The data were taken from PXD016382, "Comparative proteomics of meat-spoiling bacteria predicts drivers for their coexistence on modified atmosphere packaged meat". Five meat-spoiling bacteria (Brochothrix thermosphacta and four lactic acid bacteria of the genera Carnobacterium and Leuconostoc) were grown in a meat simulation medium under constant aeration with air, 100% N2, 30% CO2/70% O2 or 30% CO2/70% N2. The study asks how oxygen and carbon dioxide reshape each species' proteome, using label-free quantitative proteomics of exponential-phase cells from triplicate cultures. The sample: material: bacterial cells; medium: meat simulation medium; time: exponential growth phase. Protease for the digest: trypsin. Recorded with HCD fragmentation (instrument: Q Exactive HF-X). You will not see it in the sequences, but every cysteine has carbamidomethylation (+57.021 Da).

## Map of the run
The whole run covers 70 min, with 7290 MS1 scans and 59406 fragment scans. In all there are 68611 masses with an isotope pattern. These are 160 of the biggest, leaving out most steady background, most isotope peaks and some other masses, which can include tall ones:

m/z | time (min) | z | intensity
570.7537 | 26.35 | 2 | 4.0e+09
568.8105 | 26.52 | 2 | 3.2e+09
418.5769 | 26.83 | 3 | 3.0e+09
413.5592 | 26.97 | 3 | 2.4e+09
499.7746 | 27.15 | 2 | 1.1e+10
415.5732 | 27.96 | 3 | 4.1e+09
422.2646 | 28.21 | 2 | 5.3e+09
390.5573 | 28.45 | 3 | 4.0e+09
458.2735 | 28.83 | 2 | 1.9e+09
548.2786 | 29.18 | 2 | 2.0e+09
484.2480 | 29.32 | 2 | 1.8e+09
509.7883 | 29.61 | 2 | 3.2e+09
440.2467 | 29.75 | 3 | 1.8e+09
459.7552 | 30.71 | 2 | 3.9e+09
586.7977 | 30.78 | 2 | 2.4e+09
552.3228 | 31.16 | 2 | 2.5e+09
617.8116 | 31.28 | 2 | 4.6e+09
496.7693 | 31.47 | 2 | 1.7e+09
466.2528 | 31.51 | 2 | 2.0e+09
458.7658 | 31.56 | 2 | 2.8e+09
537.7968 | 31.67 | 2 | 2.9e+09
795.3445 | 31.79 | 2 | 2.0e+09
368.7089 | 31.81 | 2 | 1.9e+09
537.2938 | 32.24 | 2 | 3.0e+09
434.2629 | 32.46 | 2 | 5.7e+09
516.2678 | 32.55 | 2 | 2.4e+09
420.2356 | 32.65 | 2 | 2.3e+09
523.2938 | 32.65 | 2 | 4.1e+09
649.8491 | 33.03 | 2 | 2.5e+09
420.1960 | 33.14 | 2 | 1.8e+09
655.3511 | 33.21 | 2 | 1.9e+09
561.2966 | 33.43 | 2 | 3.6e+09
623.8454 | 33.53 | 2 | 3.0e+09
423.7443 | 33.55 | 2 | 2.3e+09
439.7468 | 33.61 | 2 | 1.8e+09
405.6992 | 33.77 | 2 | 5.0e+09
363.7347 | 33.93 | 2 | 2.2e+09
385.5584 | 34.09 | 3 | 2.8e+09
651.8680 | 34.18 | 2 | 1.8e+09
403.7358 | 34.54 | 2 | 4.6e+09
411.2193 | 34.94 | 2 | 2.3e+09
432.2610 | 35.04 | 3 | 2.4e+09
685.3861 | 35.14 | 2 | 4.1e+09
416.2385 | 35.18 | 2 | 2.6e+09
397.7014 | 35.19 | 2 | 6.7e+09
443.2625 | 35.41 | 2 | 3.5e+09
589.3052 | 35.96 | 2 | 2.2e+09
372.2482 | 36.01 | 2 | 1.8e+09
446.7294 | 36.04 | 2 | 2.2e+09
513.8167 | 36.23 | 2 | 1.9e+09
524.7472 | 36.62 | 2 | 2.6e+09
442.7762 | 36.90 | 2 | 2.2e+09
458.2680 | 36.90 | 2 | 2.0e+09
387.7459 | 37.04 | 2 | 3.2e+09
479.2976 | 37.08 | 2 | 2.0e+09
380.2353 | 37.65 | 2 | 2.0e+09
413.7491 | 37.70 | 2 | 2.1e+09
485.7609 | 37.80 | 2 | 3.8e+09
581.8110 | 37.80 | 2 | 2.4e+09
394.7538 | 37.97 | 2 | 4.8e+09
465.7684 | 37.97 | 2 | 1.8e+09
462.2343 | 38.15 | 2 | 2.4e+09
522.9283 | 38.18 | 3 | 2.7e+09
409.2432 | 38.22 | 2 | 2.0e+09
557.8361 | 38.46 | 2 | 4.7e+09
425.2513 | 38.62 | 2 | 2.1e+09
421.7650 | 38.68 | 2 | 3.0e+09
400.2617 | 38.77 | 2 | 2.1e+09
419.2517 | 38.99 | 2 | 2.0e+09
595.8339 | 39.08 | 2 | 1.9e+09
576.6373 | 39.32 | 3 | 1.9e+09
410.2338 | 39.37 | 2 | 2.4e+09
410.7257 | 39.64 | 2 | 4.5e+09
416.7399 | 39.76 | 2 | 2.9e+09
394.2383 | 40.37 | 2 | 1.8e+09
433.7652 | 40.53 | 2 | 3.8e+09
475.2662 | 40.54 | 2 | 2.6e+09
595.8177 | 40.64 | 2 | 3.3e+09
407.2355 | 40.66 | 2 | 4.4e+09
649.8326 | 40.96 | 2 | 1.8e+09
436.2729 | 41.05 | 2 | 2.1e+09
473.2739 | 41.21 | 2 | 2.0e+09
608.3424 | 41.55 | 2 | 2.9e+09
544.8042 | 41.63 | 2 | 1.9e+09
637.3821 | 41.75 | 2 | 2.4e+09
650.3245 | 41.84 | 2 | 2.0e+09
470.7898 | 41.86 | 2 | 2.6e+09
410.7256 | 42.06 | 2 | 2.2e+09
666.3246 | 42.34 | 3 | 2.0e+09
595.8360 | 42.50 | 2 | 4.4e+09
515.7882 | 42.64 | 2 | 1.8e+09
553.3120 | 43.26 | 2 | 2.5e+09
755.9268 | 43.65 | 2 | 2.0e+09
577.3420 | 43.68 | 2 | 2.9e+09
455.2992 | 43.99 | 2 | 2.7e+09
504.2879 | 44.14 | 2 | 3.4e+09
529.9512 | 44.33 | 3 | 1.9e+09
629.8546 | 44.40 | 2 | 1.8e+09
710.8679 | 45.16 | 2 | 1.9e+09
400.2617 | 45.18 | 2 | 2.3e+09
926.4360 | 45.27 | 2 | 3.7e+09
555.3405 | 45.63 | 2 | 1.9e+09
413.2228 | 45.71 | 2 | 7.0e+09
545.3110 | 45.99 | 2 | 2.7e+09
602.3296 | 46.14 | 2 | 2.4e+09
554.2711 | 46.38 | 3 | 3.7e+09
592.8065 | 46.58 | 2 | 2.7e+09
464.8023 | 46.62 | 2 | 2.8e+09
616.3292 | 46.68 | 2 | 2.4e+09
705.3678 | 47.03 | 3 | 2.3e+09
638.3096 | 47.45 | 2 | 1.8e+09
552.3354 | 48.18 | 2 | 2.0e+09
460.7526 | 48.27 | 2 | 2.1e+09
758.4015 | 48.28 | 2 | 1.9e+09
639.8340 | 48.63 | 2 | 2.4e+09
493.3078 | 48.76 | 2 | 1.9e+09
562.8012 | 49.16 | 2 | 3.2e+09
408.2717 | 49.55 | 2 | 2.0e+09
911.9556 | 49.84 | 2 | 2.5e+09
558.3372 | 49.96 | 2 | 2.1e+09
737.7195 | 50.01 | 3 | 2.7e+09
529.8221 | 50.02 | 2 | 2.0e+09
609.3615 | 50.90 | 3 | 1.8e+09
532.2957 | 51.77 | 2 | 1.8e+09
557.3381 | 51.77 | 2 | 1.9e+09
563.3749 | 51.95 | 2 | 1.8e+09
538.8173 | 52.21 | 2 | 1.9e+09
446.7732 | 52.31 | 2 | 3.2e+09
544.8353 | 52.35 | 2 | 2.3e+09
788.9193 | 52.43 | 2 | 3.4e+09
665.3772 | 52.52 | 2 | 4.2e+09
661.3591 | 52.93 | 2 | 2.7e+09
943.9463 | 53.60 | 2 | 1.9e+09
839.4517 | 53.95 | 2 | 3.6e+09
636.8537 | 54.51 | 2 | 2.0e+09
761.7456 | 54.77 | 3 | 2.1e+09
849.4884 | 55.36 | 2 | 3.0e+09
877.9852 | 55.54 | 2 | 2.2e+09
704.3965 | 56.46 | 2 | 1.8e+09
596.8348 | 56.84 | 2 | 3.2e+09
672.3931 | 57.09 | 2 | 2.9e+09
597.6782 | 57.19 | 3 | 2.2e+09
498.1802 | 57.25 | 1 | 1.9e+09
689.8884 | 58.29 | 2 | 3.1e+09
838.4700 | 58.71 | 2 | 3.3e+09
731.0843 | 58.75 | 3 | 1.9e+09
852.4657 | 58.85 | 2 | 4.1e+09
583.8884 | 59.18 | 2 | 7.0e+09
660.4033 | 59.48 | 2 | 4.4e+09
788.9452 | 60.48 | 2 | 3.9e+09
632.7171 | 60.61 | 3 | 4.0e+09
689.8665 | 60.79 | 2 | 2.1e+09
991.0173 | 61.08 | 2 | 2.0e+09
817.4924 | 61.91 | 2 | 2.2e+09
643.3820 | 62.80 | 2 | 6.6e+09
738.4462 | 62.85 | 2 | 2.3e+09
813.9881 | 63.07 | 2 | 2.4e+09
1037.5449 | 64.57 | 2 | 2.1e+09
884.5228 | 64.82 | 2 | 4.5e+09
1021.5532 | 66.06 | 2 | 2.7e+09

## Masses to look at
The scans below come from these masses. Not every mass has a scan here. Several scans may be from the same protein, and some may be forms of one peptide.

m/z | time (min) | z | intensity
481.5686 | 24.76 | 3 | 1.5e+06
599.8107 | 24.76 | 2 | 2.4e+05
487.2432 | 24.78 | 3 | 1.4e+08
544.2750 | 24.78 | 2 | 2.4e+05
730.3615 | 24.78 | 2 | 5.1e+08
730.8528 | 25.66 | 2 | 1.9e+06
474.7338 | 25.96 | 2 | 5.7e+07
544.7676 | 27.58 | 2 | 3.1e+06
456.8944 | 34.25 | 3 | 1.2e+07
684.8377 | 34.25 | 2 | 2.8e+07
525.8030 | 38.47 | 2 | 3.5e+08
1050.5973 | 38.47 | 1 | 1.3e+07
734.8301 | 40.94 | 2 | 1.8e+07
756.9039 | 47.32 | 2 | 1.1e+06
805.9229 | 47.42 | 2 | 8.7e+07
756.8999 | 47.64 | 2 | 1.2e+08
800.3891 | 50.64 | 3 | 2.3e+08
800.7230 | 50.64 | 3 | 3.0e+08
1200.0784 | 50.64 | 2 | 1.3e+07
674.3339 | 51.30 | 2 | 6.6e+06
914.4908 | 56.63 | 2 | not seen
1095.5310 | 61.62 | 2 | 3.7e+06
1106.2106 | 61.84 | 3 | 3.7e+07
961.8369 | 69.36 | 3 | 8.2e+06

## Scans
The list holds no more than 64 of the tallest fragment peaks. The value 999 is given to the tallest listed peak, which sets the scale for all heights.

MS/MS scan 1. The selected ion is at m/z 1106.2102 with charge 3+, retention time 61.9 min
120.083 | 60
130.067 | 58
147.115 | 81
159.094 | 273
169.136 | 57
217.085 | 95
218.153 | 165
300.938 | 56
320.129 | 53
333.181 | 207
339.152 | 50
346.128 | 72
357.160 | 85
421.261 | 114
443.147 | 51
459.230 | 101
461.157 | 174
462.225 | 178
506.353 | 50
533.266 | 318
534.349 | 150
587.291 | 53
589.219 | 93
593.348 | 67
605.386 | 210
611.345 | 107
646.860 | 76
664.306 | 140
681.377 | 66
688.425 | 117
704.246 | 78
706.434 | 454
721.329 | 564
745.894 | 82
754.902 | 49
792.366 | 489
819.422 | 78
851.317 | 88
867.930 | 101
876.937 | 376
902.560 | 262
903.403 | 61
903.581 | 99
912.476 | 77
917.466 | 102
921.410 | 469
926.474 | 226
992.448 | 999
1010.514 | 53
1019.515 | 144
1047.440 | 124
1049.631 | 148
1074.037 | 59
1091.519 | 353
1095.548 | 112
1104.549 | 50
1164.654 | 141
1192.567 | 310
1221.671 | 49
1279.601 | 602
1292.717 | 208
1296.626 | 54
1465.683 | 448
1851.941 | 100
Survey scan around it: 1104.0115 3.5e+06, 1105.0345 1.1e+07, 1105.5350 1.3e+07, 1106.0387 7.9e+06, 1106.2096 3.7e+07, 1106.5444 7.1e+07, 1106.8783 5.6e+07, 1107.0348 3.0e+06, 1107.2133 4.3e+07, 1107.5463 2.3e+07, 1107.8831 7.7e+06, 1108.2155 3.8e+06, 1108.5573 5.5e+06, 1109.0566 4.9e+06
Best match: LGIHIATPVFDGASEEDVWSTVAEAGMAEDAK
Reliability: high
Lower-ranked matches: none
Peaks accounted for: 120.083 = immonium F, 147.115 = y1, 159.094 = immonium W, 217.085 = internal SE, 218.153 = y2, 320.129 = internal FDG, 333.181 = y3, 346.128 = internal SEE, 421.261 = b4, 459.230 = internal PVFD, 461.157 = internal SEED, 462.225 = y4, 506.353 = a5, 533.266 = y5, 534.349 = b5, 587.291 = internal PVFDGA, 605.386 = b6, 611.345 = b12^2+, 646.860 = b13^2+, 664.306 = y6, 681.377 = b14-18^2+, 688.425 = b7-18, 706.434 = b7, 721.329 = y7, 745.894 = b15-18^2+, 754.902 = b15^2+, 792.366 = y8, 819.422 = b16^2+, 867.930 = b17-18^2+, 876.937 = b17^2+, 902.560 = b9, 903.403 = y9-18, 917.466 = b18-18^2+, 921.410 = y9, 926.474 = b18^2+, 992.448 = y10, 1010.514 = b19-18^2+, 1019.515 = b19^2+, 1049.631 = b10, 1091.519 = y11, 1104.549 = b21-18^2+, 1164.654 = b11, 1192.567 = y12, 1221.671 = b12, 1279.601 = y13, 1292.717 = b13, 1465.683 = y14, 1851.941 = b18

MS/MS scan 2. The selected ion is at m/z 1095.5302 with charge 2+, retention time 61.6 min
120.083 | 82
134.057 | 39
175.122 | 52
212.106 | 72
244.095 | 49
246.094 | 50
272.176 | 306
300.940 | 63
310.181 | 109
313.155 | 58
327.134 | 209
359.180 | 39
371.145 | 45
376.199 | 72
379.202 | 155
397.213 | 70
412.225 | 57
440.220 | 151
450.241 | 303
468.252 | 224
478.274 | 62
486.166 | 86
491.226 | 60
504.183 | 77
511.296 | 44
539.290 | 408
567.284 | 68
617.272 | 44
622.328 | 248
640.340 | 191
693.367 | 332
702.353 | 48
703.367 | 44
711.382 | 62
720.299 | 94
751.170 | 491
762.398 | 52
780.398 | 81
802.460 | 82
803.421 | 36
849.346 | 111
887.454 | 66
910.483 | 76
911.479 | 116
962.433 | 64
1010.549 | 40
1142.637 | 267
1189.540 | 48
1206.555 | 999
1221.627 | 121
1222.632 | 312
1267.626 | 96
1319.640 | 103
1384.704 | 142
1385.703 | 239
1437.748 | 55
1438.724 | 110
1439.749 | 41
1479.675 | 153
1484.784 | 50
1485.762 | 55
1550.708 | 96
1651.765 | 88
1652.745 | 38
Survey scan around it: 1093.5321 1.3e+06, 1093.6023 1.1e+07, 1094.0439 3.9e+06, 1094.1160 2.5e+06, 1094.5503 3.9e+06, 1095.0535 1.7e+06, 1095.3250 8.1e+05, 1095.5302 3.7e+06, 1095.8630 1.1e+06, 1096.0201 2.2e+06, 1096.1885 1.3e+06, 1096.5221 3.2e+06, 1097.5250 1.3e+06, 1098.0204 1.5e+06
Best match: [Gln->pyro-Glu]-QVVSAATACIPFLENDDSNR
Reliability: high
Lower-ranked matches: none
Peaks accounted for: 120.083 = immonium F, 175.122 = y1, 244.095 = internal EN, 310.181 = b3, 376.199 = y3, 379.202 = b4-18, 397.213 = b4, 450.241 = b5-18, 468.252 = b5, 491.226 = y4, 511.296 = a6, 539.290 = b6, 622.328 = b7-18, 640.340 = b7, 693.367 = b8-18, 711.382 = b8, 720.299 = y6, 849.346 = y7, 962.433 = y8, 1189.540 = y10-17, 1206.555 = y10, 1319.640 = y11, 1479.675 = y12, 1550.708 = y13, 1651.765 = y14

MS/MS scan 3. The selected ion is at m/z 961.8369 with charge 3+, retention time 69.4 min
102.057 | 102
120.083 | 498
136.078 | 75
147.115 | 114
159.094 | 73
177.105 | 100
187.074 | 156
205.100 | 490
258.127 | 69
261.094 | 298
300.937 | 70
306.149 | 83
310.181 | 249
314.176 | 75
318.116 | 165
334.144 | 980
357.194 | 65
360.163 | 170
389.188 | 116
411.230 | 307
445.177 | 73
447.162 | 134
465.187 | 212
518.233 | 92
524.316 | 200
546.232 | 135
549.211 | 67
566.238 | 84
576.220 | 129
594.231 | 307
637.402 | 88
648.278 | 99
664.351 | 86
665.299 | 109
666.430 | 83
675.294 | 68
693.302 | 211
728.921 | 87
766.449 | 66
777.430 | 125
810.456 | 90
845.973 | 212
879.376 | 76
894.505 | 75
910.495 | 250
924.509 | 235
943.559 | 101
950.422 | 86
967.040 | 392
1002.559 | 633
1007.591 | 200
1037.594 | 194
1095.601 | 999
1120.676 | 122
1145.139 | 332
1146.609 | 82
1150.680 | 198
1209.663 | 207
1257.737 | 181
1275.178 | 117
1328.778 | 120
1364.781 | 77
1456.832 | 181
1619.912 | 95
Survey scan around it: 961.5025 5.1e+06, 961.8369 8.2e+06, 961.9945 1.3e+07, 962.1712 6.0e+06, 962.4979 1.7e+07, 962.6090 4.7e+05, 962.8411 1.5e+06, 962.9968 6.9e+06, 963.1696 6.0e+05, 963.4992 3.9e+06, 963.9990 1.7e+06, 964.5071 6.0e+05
Best match: FGEMEVWALEAYGAAHILQEILTYK via the M+1 peak
Reliability: high
Lower-ranked matches: none
Peaks accounted for: 102.057 = immonium E, 120.083 = immonium F, 136.078 = immonium Y, 147.115 = y1, 159.094 = immonium W, 177.105 = a2, 187.074 = internal GE, 205.100 = b2, 258.127 = internal WA, 261.094 = internal EM, 306.149 = a3, 310.181 = y2, 314.176 = internal ALE, 318.116 = internal GEM, 334.144 = b3, 357.194 = internal VWA, 360.163 = internal MEV, 411.230 = y3, 447.162 = internal GEME, 465.187 = b4, 524.316 = y4, 566.238 = a5, 576.220 = b5-18, 594.231 = b5, 637.402 = y5, 675.294 = b6-18, 693.302 = b6, 728.921 = y13^2+, 766.449 = y6, 810.456 = y14^2+, 845.973 = y15^2+, 879.376 = b7, 894.505 = y7, 910.495 = y16^2+, 950.422 = b8, 967.040 = y17^2+, 1002.559 = y18^2+, 1007.591 = y8, 1095.601 = y19^2+, 1120.676 = y9, 1145.139 = y20^2+, 1209.663 = y21^2+, 1257.737 = y10, 1275.178 = y22^2+, 1328.778 = y11, 1456.832 = y13, 1619.912 = y14

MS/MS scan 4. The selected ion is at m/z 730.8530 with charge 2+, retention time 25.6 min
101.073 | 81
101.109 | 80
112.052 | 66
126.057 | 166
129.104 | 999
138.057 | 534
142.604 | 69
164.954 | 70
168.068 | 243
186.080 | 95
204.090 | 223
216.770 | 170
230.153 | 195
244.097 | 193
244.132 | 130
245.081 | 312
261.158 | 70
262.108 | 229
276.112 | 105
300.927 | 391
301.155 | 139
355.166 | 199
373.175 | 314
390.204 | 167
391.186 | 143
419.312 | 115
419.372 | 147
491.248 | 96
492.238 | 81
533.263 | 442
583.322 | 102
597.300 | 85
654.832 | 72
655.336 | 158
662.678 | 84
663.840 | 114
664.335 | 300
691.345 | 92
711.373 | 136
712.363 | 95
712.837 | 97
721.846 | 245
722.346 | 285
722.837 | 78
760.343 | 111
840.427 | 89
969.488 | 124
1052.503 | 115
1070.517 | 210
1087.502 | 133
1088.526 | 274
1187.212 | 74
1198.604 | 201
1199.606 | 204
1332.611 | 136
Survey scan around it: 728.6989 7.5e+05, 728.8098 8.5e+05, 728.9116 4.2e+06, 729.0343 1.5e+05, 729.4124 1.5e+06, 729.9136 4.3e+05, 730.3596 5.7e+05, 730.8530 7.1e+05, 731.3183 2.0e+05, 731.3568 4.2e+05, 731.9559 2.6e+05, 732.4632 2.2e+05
Best match: KDEPIQEETKQ[Deamidated]D
Reliability: medium
Lower-ranked matches: none
Peaks accounted for: 101.073 = immonium Q, 101.109 = a1, 244.132 = b2, 245.081 = y2-18, 355.166 = b3-18, 373.175 = b3, 391.186 = y3, 492.238 = y4, 583.322 = b5, 597.300 = internal PIQEE, 655.336 = b11-18^2+, 664.335 = b11^2+, 711.373 = b6, 721.846 = prec-18^2+, 722.346 = prec-17^2+, 840.427 = b7, 1052.503 = b9-18, 1070.517 = b9, 1088.526 = y9, 1198.604 = b10, 1199.606 = b10 iso1, 1332.611 = y11

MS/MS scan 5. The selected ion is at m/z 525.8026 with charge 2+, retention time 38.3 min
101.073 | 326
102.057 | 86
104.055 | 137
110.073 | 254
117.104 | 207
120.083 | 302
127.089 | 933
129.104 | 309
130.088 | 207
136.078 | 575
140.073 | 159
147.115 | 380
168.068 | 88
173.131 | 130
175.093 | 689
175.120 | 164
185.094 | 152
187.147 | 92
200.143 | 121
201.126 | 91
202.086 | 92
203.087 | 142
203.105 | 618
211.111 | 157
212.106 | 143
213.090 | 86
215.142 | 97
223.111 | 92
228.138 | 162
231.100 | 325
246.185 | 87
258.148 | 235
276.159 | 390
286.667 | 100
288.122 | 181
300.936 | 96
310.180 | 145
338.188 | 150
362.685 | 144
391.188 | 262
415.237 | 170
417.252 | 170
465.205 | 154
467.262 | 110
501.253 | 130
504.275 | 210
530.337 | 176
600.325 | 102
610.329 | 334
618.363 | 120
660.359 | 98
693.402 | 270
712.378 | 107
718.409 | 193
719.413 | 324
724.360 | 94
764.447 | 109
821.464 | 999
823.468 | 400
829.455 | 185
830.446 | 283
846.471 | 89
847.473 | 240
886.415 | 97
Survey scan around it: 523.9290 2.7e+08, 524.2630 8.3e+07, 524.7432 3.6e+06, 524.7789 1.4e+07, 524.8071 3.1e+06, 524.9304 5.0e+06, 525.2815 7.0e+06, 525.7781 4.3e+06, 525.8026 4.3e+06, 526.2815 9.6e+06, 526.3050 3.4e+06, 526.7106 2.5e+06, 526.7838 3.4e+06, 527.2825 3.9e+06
Best match: VQTYEAIVK
Reliability: fairly high
Lower-ranked matches: none
Peaks accounted for: 130.088 = y1-17, 136.078 = immonium Y, 147.115 = y1, 200.143 = a2, 211.111 = b2-17, 228.138 = b2, 246.185 = y2, 467.262 = y8-18^2+, 823.468 = y7

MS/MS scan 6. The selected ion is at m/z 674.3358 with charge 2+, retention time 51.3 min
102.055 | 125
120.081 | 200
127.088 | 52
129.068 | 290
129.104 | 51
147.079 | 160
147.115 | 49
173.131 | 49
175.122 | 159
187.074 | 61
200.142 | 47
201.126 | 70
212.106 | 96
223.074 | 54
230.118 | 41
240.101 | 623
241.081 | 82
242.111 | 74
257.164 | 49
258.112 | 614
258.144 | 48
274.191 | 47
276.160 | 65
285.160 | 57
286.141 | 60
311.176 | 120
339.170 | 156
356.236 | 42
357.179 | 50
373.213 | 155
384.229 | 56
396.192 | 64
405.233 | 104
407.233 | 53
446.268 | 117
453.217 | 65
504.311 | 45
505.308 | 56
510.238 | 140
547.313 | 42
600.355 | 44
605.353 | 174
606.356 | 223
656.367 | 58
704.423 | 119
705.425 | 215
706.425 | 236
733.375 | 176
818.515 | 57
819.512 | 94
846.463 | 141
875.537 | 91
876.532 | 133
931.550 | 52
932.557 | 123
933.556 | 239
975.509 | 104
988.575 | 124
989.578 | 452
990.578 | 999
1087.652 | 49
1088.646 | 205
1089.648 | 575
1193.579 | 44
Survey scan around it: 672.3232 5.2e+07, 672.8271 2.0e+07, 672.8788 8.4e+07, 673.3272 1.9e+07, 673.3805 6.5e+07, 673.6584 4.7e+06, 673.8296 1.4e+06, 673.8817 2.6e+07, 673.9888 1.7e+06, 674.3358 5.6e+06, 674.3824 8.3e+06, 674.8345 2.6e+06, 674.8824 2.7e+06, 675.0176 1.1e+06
Best match: GPSMELGEMALGR
Reliability: fairly high
Lower-ranked matches: none
Peaks accounted for: 102.055 = immonium E, 127.088 = a2, 175.122 = y1, 547.313 = y5, 733.375 = y7, 846.463 = y8, 975.509 = y9, 1193.579 = y11

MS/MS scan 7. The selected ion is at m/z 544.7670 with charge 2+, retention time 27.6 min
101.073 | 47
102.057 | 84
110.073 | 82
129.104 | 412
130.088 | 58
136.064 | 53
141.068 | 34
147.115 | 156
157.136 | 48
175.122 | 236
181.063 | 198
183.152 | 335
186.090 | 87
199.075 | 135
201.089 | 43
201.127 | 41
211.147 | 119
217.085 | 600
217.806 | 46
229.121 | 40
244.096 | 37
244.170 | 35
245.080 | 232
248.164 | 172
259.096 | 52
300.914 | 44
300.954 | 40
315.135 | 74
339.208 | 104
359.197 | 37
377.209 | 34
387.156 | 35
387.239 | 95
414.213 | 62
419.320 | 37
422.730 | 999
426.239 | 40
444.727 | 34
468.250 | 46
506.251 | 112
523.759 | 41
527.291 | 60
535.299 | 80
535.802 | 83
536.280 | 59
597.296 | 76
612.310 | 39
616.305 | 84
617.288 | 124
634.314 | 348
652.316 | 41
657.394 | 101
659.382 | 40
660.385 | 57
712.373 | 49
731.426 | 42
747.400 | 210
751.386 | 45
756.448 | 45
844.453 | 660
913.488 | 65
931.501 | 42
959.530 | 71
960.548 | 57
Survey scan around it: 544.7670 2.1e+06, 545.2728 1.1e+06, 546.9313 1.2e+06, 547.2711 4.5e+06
Best match: DEPIQEETK
Reliability: high
Lower-ranked matches: none
Peaks accounted for: 101.073 = immonium Q, 102.057 = immonium E, 129.104 = y1-18, 130.088 = y1-17, 147.115 = y1, 183.152 = internal PI-28, 211.147 = internal PI, 217.085 = a2, 245.080 = b2, 248.164 = y2, 259.096 = internal EE, 339.208 = internal PIQ, 359.197 = y3-18, 377.209 = y3, 387.156 = internal QEE, 414.213 = y7-17^2+, 422.730 = y7^2+, 468.250 = internal EPIQ, 506.251 = y4, 597.296 = internal PIQEE, 616.305 = y5-18, 617.288 = y5-17, 634.314 = y5, 747.400 = y6, 844.453 = y7

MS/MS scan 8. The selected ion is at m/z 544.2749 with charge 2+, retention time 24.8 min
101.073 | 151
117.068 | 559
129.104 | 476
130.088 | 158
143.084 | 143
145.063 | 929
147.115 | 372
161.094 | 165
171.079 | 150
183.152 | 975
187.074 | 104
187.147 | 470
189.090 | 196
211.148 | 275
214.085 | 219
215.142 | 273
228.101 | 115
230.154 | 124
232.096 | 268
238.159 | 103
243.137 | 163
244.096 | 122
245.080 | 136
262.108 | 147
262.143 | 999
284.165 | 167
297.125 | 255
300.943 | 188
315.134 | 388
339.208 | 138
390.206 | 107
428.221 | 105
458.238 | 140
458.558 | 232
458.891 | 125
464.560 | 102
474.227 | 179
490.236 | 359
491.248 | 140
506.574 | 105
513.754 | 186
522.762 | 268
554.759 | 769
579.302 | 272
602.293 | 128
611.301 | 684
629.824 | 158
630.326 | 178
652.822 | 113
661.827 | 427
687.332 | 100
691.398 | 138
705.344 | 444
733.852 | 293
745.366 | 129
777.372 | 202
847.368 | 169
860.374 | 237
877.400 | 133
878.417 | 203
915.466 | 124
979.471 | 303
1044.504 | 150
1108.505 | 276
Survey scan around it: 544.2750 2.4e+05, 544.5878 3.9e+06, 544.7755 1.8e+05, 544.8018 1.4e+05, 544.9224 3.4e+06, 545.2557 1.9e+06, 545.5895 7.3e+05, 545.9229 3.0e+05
Best match: PIQEETKQD
Reliability: medium
Lower-ranked matches: none
Peaks accounted for: 101.073 = immonium Q, 183.152 = a2, 211.148 = b2, 244.096 = y2-18, 245.080 = y2-17, 262.108 = y2, 339.208 = b3, 390.206 = y3, 474.227 = y4-17, 491.248 = y4, 602.293 = y5-18, 860.374 = y7-17, 877.400 = y7

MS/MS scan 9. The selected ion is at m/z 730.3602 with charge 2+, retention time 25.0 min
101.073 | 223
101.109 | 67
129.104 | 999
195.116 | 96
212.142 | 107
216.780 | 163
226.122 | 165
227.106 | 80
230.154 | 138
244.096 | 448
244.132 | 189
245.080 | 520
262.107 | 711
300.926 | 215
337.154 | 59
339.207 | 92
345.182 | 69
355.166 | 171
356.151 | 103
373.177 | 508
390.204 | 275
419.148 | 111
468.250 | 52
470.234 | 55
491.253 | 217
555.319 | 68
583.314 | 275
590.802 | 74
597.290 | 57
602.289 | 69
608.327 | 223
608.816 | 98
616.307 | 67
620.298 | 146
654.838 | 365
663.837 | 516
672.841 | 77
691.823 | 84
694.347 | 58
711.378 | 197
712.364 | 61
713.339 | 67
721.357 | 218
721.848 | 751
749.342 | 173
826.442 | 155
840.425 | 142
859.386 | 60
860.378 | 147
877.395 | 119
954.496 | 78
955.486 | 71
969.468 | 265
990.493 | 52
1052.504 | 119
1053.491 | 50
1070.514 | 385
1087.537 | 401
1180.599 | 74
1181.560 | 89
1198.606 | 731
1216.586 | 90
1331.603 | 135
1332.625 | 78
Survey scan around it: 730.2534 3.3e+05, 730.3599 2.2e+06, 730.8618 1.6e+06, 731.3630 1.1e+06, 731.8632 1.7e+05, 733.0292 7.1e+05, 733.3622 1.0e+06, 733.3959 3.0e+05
Best match: KDEPIQEETKQD
Reliability: high
Lower-ranked matches: none
Peaks accounted for: 101.073 = immonium Q, 101.109 = a1, 212.142 = internal TK-18, 226.122 = b2-18, 227.106 = b2-17, 230.154 = internal TK, 244.096 = y2-18, 244.132 = b2, 245.080 = y2-17, 262.107 = y2, 339.207 = internal PIQ, 345.182 = a3, 355.166 = b3-18, 356.151 = b3-17, 373.177 = b3, 390.204 = y3, 468.250 = internal EPIQ, 470.234 = b4, 491.253 = y4, 555.319 = a5, 583.314 = b5, 590.802 = b10-18^2+, 602.289 = y5-18, 620.298 = y5, 654.838 = b11-18^2+, 663.837 = b11^2+, 694.347 = b6-17, 711.378 = b6, 721.357 = prec-18^2+, 721.848 = prec-17^2+, 749.342 = y6, 840.425 = b7, 859.386 = y7-18, 860.378 = y7-17, 877.395 = y7, 969.468 = b8, 990.493 = y8, 1052.504 = b9-18, 1053.491 = b9-17, 1070.514 = b9, 1087.537 = y9, 1180.599 = b10-18, 1198.606 = b10, 1216.586 = y10, 1331.603 = y11

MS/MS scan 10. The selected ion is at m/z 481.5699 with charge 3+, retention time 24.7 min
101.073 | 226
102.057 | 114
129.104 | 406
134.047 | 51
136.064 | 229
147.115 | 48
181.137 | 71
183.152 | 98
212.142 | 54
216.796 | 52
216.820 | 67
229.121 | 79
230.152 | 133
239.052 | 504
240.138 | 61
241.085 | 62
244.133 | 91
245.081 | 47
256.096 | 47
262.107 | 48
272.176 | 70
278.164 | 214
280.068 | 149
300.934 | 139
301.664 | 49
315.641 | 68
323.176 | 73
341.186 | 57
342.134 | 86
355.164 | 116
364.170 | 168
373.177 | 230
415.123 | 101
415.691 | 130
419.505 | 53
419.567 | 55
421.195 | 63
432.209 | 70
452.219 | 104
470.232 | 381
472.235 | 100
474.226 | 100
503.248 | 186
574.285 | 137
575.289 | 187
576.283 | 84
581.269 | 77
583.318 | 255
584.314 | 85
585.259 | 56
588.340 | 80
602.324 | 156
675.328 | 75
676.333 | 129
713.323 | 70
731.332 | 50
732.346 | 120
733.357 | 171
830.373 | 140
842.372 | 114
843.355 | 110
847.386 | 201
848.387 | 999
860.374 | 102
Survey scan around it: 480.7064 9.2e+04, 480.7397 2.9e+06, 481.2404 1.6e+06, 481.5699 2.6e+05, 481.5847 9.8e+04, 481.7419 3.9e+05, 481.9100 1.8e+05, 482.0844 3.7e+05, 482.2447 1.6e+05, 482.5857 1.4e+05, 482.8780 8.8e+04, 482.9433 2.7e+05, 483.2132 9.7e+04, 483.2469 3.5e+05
Relative to scan 9, the neutral mass is about 17.02 Da lighter. Shared peaks include scan 9's b2, b3, b4, b5 and y2. Moved by the same mass: that scan's y7 to 860.374.
Best match: KDEPIQ[Ammonia-loss]EETKQD
Reliability: low
Lower-ranked matches: KDEPIQEETKQ[Ammonia-loss]D - very low
These differ only in where the modification sits.
Fragments explained for the leading candidate: 101.073 = immonium Q, 102.057 = immonium E, 134.047 = y1, 244.133 = b2, 245.081 = y2-17, 262.107 = y2, 355.164 = b3-18, 373.177 = b3, 452.219 = b4-18, 470.232 = b4, 474.226 = y4-17, 583.318 = b5, 731.332 = y6-18, 842.372 = y7-18, 843.355 = y7-17, 860.374 = y7

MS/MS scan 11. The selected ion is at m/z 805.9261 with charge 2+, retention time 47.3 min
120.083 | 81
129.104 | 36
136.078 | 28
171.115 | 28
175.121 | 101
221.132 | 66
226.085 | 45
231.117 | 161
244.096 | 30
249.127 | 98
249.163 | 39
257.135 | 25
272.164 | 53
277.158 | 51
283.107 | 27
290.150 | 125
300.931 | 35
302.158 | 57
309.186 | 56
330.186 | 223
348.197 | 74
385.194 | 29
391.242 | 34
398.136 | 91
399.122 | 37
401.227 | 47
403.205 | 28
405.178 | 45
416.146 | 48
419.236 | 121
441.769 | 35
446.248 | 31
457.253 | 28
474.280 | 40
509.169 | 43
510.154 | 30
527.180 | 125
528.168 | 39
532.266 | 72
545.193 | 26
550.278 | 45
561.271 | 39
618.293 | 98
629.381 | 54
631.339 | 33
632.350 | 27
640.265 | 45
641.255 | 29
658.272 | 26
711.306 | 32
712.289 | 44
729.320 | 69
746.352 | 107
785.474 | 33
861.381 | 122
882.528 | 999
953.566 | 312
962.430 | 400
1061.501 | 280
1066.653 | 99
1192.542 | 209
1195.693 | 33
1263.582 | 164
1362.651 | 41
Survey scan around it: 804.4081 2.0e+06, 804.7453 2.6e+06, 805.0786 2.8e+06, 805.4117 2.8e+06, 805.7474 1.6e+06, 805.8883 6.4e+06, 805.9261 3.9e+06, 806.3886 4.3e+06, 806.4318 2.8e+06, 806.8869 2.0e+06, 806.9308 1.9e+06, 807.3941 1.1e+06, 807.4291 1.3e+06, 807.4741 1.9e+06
Best match: ENGDELAPGVNQLVR
Reliability: high
Lower-ranked matches: none
Peaks accounted for: 175.121 = y1, 226.085 = b2-18, 244.096 = b2, 283.107 = b3-18, 398.136 = b4-18, 399.122 = b4-17, 416.146 = b4, 441.769 = y8^2+, 527.180 = b5-18, 528.168 = b5-17, 545.193 = b5, 629.381 = y5, 640.265 = b6-18, 641.255 = b6-17, 658.272 = b6, 711.306 = b7-18, 712.289 = b7-17, 729.320 = b7, 785.474 = y7, 882.528 = y8, 953.566 = y9, 1066.653 = y10, 1195.693 = y11
Looks chimeric with: FTVAMVTDQGGVDDR, 2+, precursor 805.89. Ions: 249.127 = b2, 290.150 = y2, 348.197 = b3, 405.178 = y3, 419.236 = b4, 550.278 = b5, 561.271 = y5, 618.293 = y6, 746.352 = y7, 861.381 = y8, 962.430 = y9, 1061.501 = y10, 1192.542 = y11, 1263.582 = y12, 1362.651 = y13

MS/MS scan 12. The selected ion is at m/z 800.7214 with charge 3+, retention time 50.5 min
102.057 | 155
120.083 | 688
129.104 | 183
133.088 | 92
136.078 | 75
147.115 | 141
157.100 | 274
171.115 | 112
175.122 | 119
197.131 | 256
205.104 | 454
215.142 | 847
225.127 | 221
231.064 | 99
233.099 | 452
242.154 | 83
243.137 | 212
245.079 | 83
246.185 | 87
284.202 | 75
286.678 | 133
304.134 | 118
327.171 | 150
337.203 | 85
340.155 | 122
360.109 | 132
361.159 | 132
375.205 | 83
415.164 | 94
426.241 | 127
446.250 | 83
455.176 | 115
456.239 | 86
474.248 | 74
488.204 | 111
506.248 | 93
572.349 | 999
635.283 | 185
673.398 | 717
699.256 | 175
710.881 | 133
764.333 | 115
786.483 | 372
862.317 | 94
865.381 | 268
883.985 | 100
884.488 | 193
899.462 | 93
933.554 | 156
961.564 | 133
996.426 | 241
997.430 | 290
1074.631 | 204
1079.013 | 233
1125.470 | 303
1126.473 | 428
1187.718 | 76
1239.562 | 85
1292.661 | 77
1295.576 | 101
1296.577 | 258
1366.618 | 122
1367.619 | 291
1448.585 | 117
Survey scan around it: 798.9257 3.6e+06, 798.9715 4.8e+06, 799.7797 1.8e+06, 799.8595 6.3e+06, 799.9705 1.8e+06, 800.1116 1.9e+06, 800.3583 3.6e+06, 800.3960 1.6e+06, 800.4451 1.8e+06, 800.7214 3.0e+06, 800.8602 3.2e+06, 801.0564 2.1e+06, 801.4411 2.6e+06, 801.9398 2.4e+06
Best match: ELDDEDYVKDDEFLTPSAAVK via the M+1 peak
Reliability: high
Lower-ranked matches: none
Peaks accounted for: 102.057 = a1, 120.083 = immonium F, 129.104 = y1-18, 136.078 = immonium Y, 147.115 = y1, 171.115 = internal AV, 215.142 = a2, 225.127 = b2-18, 231.064 = internal DD, 242.154 = internal AAV, 243.137 = b2, 245.079 = internal DE, 246.185 = y2, 286.678 = y6^2+, 327.171 = internal PSAA, 337.203 = y7^2+, 340.155 = b3-18, 360.109 = internal DDE, 426.241 = internal PSAAV, 488.204 = internal KDDE, 572.349 = y6, 673.398 = y7, 699.256 = b6-18, 710.881 = y13^2+, 786.483 = y8, 862.317 = b7-18, 899.462 = y16^2+, 933.554 = y9, 1079.013 = y19^2+, 1292.661 = y12, 1448.585 = b12-18

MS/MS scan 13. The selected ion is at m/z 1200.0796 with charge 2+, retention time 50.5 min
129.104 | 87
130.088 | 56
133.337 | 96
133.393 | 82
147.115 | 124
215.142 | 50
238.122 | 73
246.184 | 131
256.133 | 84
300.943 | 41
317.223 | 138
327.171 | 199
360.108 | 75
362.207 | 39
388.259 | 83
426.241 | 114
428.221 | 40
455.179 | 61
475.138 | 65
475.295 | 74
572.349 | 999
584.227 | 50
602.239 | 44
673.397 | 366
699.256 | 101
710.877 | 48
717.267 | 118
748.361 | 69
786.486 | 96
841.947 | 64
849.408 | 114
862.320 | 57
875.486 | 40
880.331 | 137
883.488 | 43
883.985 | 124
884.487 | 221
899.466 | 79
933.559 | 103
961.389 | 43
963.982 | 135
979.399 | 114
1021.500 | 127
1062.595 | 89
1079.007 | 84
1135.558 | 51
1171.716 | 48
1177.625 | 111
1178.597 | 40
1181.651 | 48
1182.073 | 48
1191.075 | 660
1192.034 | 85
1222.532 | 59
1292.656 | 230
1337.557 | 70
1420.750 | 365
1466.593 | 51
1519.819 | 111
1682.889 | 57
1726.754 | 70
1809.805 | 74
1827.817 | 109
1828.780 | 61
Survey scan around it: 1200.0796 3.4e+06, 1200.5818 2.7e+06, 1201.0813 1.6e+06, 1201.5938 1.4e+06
Best match: ELDDEDYVKDDEFLTPSAAVK
Reliability: high
Lower-ranked matches: none
Peaks accounted for: 129.104 = y1-18, 130.088 = y1-17, 147.115 = y1, 215.142 = a2, 238.122 = internal PSA-18, 246.184 = y2, 256.133 = internal PSA, 317.223 = y3, 327.171 = internal PSAA, 360.108 = internal DDE, 388.259 = y4, 426.241 = internal PSAAV, 455.179 = b4-18, 475.138 = internal DDED, 475.295 = y5, 572.349 = y6, 584.227 = b5-18, 602.239 = b5, 673.397 = y7, 699.256 = b6-18, 710.877 = y13^2+, 717.267 = b6, 786.486 = y8, 841.947 = y15^2+, 862.320 = b7-18, 880.331 = b7, 899.466 = y16^2+, 933.559 = y9, 961.389 = b8-18, 963.982 = y17^2+, 979.399 = b8, 1021.500 = y18^2+, 1062.595 = y10, 1079.007 = y19^2+, 1135.558 = y20^2+, 1177.625 = y11, 1191.075 = prec-18^2+, 1222.532 = b10, 1292.656 = y12, 1337.557 = b11, 1420.750 = y13, 1466.593 = b12, 1519.819 = y14, 1682.889 = y15, 1726.754 = b14, 1809.805 = b15-18, 1827.817 = b15

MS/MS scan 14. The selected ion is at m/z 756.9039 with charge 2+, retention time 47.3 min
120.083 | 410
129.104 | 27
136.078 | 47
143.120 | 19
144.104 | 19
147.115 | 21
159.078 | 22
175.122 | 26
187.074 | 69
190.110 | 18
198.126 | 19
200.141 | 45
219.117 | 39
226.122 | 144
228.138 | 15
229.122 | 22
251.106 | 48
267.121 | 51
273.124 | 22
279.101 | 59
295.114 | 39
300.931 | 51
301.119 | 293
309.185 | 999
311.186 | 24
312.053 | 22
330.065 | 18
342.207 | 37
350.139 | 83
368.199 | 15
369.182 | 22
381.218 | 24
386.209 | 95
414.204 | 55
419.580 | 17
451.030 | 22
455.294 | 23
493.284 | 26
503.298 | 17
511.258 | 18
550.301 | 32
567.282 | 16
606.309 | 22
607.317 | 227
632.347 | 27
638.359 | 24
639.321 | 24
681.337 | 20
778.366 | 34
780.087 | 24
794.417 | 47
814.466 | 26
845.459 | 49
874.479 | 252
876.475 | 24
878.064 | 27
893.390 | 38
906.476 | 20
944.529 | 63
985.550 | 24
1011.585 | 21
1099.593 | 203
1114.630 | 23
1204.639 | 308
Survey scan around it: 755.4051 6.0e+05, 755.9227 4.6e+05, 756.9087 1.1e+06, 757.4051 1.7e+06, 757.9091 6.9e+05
Best match: GENLPQPGIPESFK
Reliability: fairly high
Lower-ranked matches: none
Peaks accounted for: 120.083 = immonium F, 129.104 = y1-18, 147.115 = y1, 159.078 = a2, 187.074 = b2, 273.124 = a3, 301.119 = b3, 381.218 = y3, 386.209 = a4, 414.204 = b4, 493.284 = internal PQPGI, 511.258 = b5, 550.301 = y10^2+, 607.317 = y5, 639.321 = b6, 874.479 = y8, 906.476 = b9, 1099.593 = y10

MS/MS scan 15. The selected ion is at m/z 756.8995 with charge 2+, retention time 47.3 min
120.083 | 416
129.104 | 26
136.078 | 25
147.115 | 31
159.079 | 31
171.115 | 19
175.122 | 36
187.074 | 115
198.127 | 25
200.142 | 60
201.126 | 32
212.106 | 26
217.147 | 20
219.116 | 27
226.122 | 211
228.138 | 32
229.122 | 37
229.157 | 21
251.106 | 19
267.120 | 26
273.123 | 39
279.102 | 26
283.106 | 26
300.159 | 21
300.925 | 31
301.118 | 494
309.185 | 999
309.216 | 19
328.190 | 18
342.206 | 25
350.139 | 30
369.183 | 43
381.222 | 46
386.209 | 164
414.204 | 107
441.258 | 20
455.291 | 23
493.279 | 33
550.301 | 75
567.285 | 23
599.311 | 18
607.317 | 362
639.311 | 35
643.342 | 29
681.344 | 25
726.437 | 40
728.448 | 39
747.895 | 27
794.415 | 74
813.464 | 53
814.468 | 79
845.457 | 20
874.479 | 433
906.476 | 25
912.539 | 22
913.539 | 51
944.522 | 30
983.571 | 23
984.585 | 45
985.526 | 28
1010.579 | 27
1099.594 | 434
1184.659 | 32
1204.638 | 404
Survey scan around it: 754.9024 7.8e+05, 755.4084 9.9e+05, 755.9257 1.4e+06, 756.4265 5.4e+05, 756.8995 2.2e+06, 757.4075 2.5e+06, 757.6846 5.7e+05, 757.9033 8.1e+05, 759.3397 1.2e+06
Same precursor as scan 14 and at about the same time. Shared peaks include scan 14's b4, b9, y1, y3, y5, y8, y10 and y10^2+.
Best match: GENLPQPGIPESFK
Reliability: fairly high
Lower-ranked matches: none
Peaks accounted for: 120.083 = immonium F, 129.104 = y1-18, 147.115 = y1, 159.079 = a2, 171.115 = internal GI, 187.074 = b2, 198.127 = internal PQ-28, 200.142 = internal NL-28, 226.122 = internal PQ, 228.138 = internal NL, 273.123 = a3, 283.106 = b3-18, 301.118 = b3, 381.222 = y3, 386.209 = a4, 414.204 = b4, 550.301 = y10^2+, 607.317 = y5, 747.895 = prec-18^2+, 874.479 = y8, 906.476 = b9, 985.526 = b10-18, 1099.594 = y10
Looks chimeric with: EVVAEAVSPAAAAAVR, 2+, precursor 755.92. Ions: 175.122 = y1, 229.122 = b2, 328.190 = b3, 599.311 = b6, 726.437 = y8, 813.464 = y9, 912.539 = y10, 983.571 = y11

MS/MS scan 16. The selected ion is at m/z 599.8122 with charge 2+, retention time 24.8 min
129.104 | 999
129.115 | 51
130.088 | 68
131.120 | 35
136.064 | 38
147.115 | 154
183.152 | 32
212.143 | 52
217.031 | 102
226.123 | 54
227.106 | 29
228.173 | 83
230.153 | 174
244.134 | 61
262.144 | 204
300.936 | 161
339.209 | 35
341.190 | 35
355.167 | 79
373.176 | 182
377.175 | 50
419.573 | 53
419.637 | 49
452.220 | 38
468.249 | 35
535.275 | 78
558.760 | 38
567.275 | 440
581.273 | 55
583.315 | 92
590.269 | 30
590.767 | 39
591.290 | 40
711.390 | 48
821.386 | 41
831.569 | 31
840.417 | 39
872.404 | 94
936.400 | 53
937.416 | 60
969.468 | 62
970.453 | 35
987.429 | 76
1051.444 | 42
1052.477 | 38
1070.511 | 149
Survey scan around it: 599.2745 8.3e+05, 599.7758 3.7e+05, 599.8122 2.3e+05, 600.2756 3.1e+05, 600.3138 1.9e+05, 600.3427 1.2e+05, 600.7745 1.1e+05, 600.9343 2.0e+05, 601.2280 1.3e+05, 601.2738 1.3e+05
Relative to scan 9, this peptide measures about 261.10 Da lighter. Shared peaks include that scan's b2, b3, b5, b7 and b8. Moved by the same mass: that scan's y4 to 230.153 (y2 here), y11 to 1070.511 (y9 here).
Best match: KDEPIQEET[Dehydrated]K
Reliability: fairly high
Lower-ranked matches: none
Peaks accounted for: 129.104 = y1-18, 130.088 = y1-17, 147.115 = y1, 212.143 = y2-18, 226.123 = b2-18, 227.106 = b2-17, 230.153 = y2, 244.134 = b2, 339.209 = internal PIQ, 341.190 = y3-18, 355.167 = b3-18, 373.176 = b3, 452.220 = b4-18, 468.249 = internal EPIQ, 583.315 = b5, 591.290 = prec-17^2+, 840.417 = b7, 969.468 = b8, 1070.511 = y9

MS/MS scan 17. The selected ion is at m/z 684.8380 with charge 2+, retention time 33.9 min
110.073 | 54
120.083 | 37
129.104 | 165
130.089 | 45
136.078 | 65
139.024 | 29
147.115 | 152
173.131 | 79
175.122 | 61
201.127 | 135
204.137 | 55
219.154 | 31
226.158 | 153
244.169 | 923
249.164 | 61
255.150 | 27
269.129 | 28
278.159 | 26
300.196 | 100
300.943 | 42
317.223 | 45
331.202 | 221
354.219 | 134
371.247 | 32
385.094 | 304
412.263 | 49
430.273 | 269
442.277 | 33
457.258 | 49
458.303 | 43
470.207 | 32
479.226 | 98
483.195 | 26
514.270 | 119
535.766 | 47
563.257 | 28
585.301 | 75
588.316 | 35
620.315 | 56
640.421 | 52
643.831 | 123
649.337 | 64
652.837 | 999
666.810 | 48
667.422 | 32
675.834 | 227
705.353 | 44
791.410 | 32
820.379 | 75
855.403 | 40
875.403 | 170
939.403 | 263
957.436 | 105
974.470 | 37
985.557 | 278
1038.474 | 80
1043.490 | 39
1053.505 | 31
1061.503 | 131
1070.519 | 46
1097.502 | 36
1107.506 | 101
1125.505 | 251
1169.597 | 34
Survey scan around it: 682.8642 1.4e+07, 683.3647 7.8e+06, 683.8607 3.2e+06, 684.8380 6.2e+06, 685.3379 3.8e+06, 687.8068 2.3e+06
Best match: ERLDYM[Oxidation]DVSPK
Reliability: high
Lower-ranked matches: none
Peaks accounted for: 129.104 = y1-18, 130.089 = y1-17, 136.078 = immonium Y, 147.115 = y1, 226.158 = y2-18, 244.169 = y2, 269.129 = b2-17, 331.202 = y3, 371.247 = a3, 412.263 = y4-18, 430.273 = y4, 470.207 = b7^2+, 514.270 = b4, 563.257 = b9^2+, 588.316 = y10-64^2+, 620.315 = y10^2+, 652.837 = prec-64^2+, 675.834 = prec-18^2+, 791.410 = y7-64, 855.403 = y7, 875.403 = b7-64, 939.403 = b7, 974.470 = b8-64, 1038.474 = b8, 1061.503 = b9-64, 1125.505 = b9

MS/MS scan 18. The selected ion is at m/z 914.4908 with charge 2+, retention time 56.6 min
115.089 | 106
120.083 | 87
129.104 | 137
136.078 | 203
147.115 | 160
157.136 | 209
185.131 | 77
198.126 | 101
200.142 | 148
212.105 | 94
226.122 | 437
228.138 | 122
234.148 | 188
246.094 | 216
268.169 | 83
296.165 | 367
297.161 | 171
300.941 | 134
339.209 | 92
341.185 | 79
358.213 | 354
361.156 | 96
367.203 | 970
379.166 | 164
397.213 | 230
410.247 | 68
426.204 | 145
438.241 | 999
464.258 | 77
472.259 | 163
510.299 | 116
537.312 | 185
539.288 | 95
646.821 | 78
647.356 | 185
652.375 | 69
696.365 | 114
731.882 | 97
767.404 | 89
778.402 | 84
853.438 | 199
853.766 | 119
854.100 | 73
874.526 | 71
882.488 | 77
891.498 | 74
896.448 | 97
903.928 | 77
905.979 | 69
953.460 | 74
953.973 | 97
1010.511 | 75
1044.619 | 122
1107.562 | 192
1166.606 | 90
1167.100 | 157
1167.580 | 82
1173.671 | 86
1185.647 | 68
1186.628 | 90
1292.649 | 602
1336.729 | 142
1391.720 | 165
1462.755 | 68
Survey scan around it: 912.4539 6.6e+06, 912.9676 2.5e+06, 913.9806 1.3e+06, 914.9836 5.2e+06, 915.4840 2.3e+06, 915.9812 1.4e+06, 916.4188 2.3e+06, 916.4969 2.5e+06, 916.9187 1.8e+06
Best match: MNIGQVLELHLGM[Oxidation]AASK
Reliability: medium
Lower-ranked matches: none
Peaks accounted for: 129.104 = y1-18, 147.115 = y1, 234.148 = y2, 246.094 = b2, 358.213 = y4-18, 472.259 = y9^2+, 882.488 = prec-64^2+, 905.979 = prec-17^2+, 1185.647 = y11

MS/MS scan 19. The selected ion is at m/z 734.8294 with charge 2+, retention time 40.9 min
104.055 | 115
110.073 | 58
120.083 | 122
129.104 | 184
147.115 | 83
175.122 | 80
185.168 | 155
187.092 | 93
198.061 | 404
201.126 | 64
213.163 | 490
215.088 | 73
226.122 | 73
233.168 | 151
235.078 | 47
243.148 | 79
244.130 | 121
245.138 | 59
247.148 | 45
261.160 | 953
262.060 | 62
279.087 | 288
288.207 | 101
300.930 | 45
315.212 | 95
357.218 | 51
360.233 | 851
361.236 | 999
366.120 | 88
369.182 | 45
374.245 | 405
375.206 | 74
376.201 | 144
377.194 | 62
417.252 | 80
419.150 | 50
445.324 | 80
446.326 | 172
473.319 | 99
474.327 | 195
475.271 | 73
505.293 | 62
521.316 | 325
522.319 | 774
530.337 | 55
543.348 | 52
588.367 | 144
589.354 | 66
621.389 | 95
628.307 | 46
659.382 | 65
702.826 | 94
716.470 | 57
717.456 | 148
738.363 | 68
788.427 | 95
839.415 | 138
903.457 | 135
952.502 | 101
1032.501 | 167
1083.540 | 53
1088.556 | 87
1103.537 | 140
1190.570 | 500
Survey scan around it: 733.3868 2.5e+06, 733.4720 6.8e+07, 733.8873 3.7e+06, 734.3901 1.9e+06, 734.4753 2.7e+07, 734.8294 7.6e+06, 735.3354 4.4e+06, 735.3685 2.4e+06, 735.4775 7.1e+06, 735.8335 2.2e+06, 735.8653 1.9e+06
Best match: MM[Oxidation]SAEDEEIELR
Reliability: medium
Lower-ranked matches: M[Oxidation]MSAEDEEIELR - very low
These differ only in where the modification sits.
Fragments explained for the leading candidate: 104.055 = immonium M, 175.122 = y1, 215.088 = b2-64, 279.087 = b2, 288.207 = y2, 366.120 = b3, 417.252 = y3, 419.150 = b4-18, 530.337 = y4, 659.382 = y5, 702.826 = prec-64^2+, 788.427 = y6, 903.457 = y7, 1032.501 = y8, 1103.537 = y9, 1190.570 = y10
Looks chimeric with: EVSAMITGQGAYSR, 2+, precursor 735.37. Ions: 738.363 = y7, 839.415 = y8, 952.502 = y9, 1083.540 = y10

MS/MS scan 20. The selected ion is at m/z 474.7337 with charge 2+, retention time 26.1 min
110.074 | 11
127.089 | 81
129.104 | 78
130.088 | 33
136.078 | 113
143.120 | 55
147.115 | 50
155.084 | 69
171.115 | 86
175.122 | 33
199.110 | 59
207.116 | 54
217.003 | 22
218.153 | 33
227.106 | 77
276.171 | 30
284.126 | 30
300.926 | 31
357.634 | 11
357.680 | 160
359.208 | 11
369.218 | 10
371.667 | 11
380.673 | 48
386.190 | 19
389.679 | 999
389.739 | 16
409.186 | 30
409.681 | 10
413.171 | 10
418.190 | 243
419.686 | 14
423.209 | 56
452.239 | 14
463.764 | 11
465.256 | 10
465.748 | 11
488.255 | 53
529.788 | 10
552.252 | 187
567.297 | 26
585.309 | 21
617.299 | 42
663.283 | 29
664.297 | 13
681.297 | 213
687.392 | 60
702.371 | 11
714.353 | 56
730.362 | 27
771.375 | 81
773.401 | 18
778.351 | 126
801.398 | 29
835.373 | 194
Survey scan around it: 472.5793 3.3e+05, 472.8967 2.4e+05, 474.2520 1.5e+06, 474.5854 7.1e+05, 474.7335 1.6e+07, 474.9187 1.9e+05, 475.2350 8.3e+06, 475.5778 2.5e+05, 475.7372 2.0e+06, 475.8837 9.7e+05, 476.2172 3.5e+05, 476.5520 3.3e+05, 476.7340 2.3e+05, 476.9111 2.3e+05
Best match: LGPEEM[Oxidation]TR
Reliability: high
Lower-ranked matches: none
Peaks accounted for: 127.089 = internal GP-28, 143.120 = a2, 155.084 = internal GP, 171.115 = b2, 175.122 = y1, 199.110 = internal PE-28, 227.106 = internal PE, 276.171 = y2, 284.126 = internal GPE, 357.680 = y6-64^2+, 359.208 = y3-64, 380.673 = y6-18^2+, 386.190 = y7-64^2+, 389.679 = y6^2+, 409.186 = y7-18^2+, 409.681 = y7-17^2+, 413.171 = internal GPEE, 418.190 = y7^2+, 423.209 = y3, 488.255 = y4-64, 552.252 = y4, 617.299 = y5-64, 663.283 = y5-18, 681.297 = y5, 714.353 = y6-64, 771.375 = y7-64, 778.351 = y6, 835.373 = y7

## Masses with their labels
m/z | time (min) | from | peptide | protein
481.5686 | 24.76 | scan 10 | KDEPIQ[Ammonia-loss]EETKQD (uncertain) | rpoB, if the peptide is right
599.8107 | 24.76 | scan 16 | KDEPIQEET[Dehydrated]K | rpoB
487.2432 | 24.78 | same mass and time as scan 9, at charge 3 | KDEPIQEETKQD | rpoB
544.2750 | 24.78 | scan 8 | PIQEETKQD (uncertain) | rpoB, if the peptide is right
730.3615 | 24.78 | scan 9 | KDEPIQEETKQD | rpoB
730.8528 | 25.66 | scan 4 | KDEPIQEETKQ[Deamidated]D (uncertain) | rpoB, if the peptide is right
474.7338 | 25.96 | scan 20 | LGPEEM[Oxidation]TR | rpoB
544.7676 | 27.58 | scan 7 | DEPIQEETK | rpoB
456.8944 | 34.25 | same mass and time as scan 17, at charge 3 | ERLDYM[Oxidation]DVSPK | rpoB
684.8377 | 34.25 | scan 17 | ERLDYM[Oxidation]DVSPK | rpoB
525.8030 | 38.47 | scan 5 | VQTYEAIVK | rpoB
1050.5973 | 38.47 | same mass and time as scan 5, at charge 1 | VQTYEAIVK | rpoB
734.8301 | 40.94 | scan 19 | MM[Oxidation]SAEDEEIELR (site uncertain) | rpoB
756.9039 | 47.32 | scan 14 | GENLPQPGIPESFK | rpoB
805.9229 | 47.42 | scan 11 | ENGDELAPGVNQLVR | rpoB
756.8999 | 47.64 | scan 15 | GENLPQPGIPESFK | rpoB
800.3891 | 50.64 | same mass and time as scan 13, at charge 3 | ELDDEDYVKDDEFLTPSAAVK | rpoB
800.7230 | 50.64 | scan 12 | ELDDEDYVKDDEFLTPSAAVK via the M+1 peak | rpoB
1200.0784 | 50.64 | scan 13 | ELDDEDYVKDDEFLTPSAAVK | rpoB
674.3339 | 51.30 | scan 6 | GPSMELGEMALGR | rpoB
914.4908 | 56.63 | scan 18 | MNIGQVLELHLGM[Oxidation]AASK (uncertain) | rpoB, if the peptide is right
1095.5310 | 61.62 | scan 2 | [Gln->pyro-Glu]-QVVSAATACIPFLENDDSNR | rpoB
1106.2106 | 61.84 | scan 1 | LGIHIATPVFDGASEEDVWSTVAEAGMAEDAK | rpoB
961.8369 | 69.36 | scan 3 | FGEMEVWALEAYGAAHILQEILTYK via the M+1 peak | rpoB

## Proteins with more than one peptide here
- Scans 1, 2, 3, 5, 6, 7, 9, 11, 12, 13, 14, 15, 16, 17, 19 and 20: 14 peptides of DNA-directed RNA polymerase subunit beta (rpoB, A0A1D2JV75). These scans cover residues 604-634, 743-755, 802-809, 894-908, 981-1012, 1073-1097, 1105-1127 and 1142-1186 of its 1186 residues. Scans 4, 8, 10 and 18 may belong here too.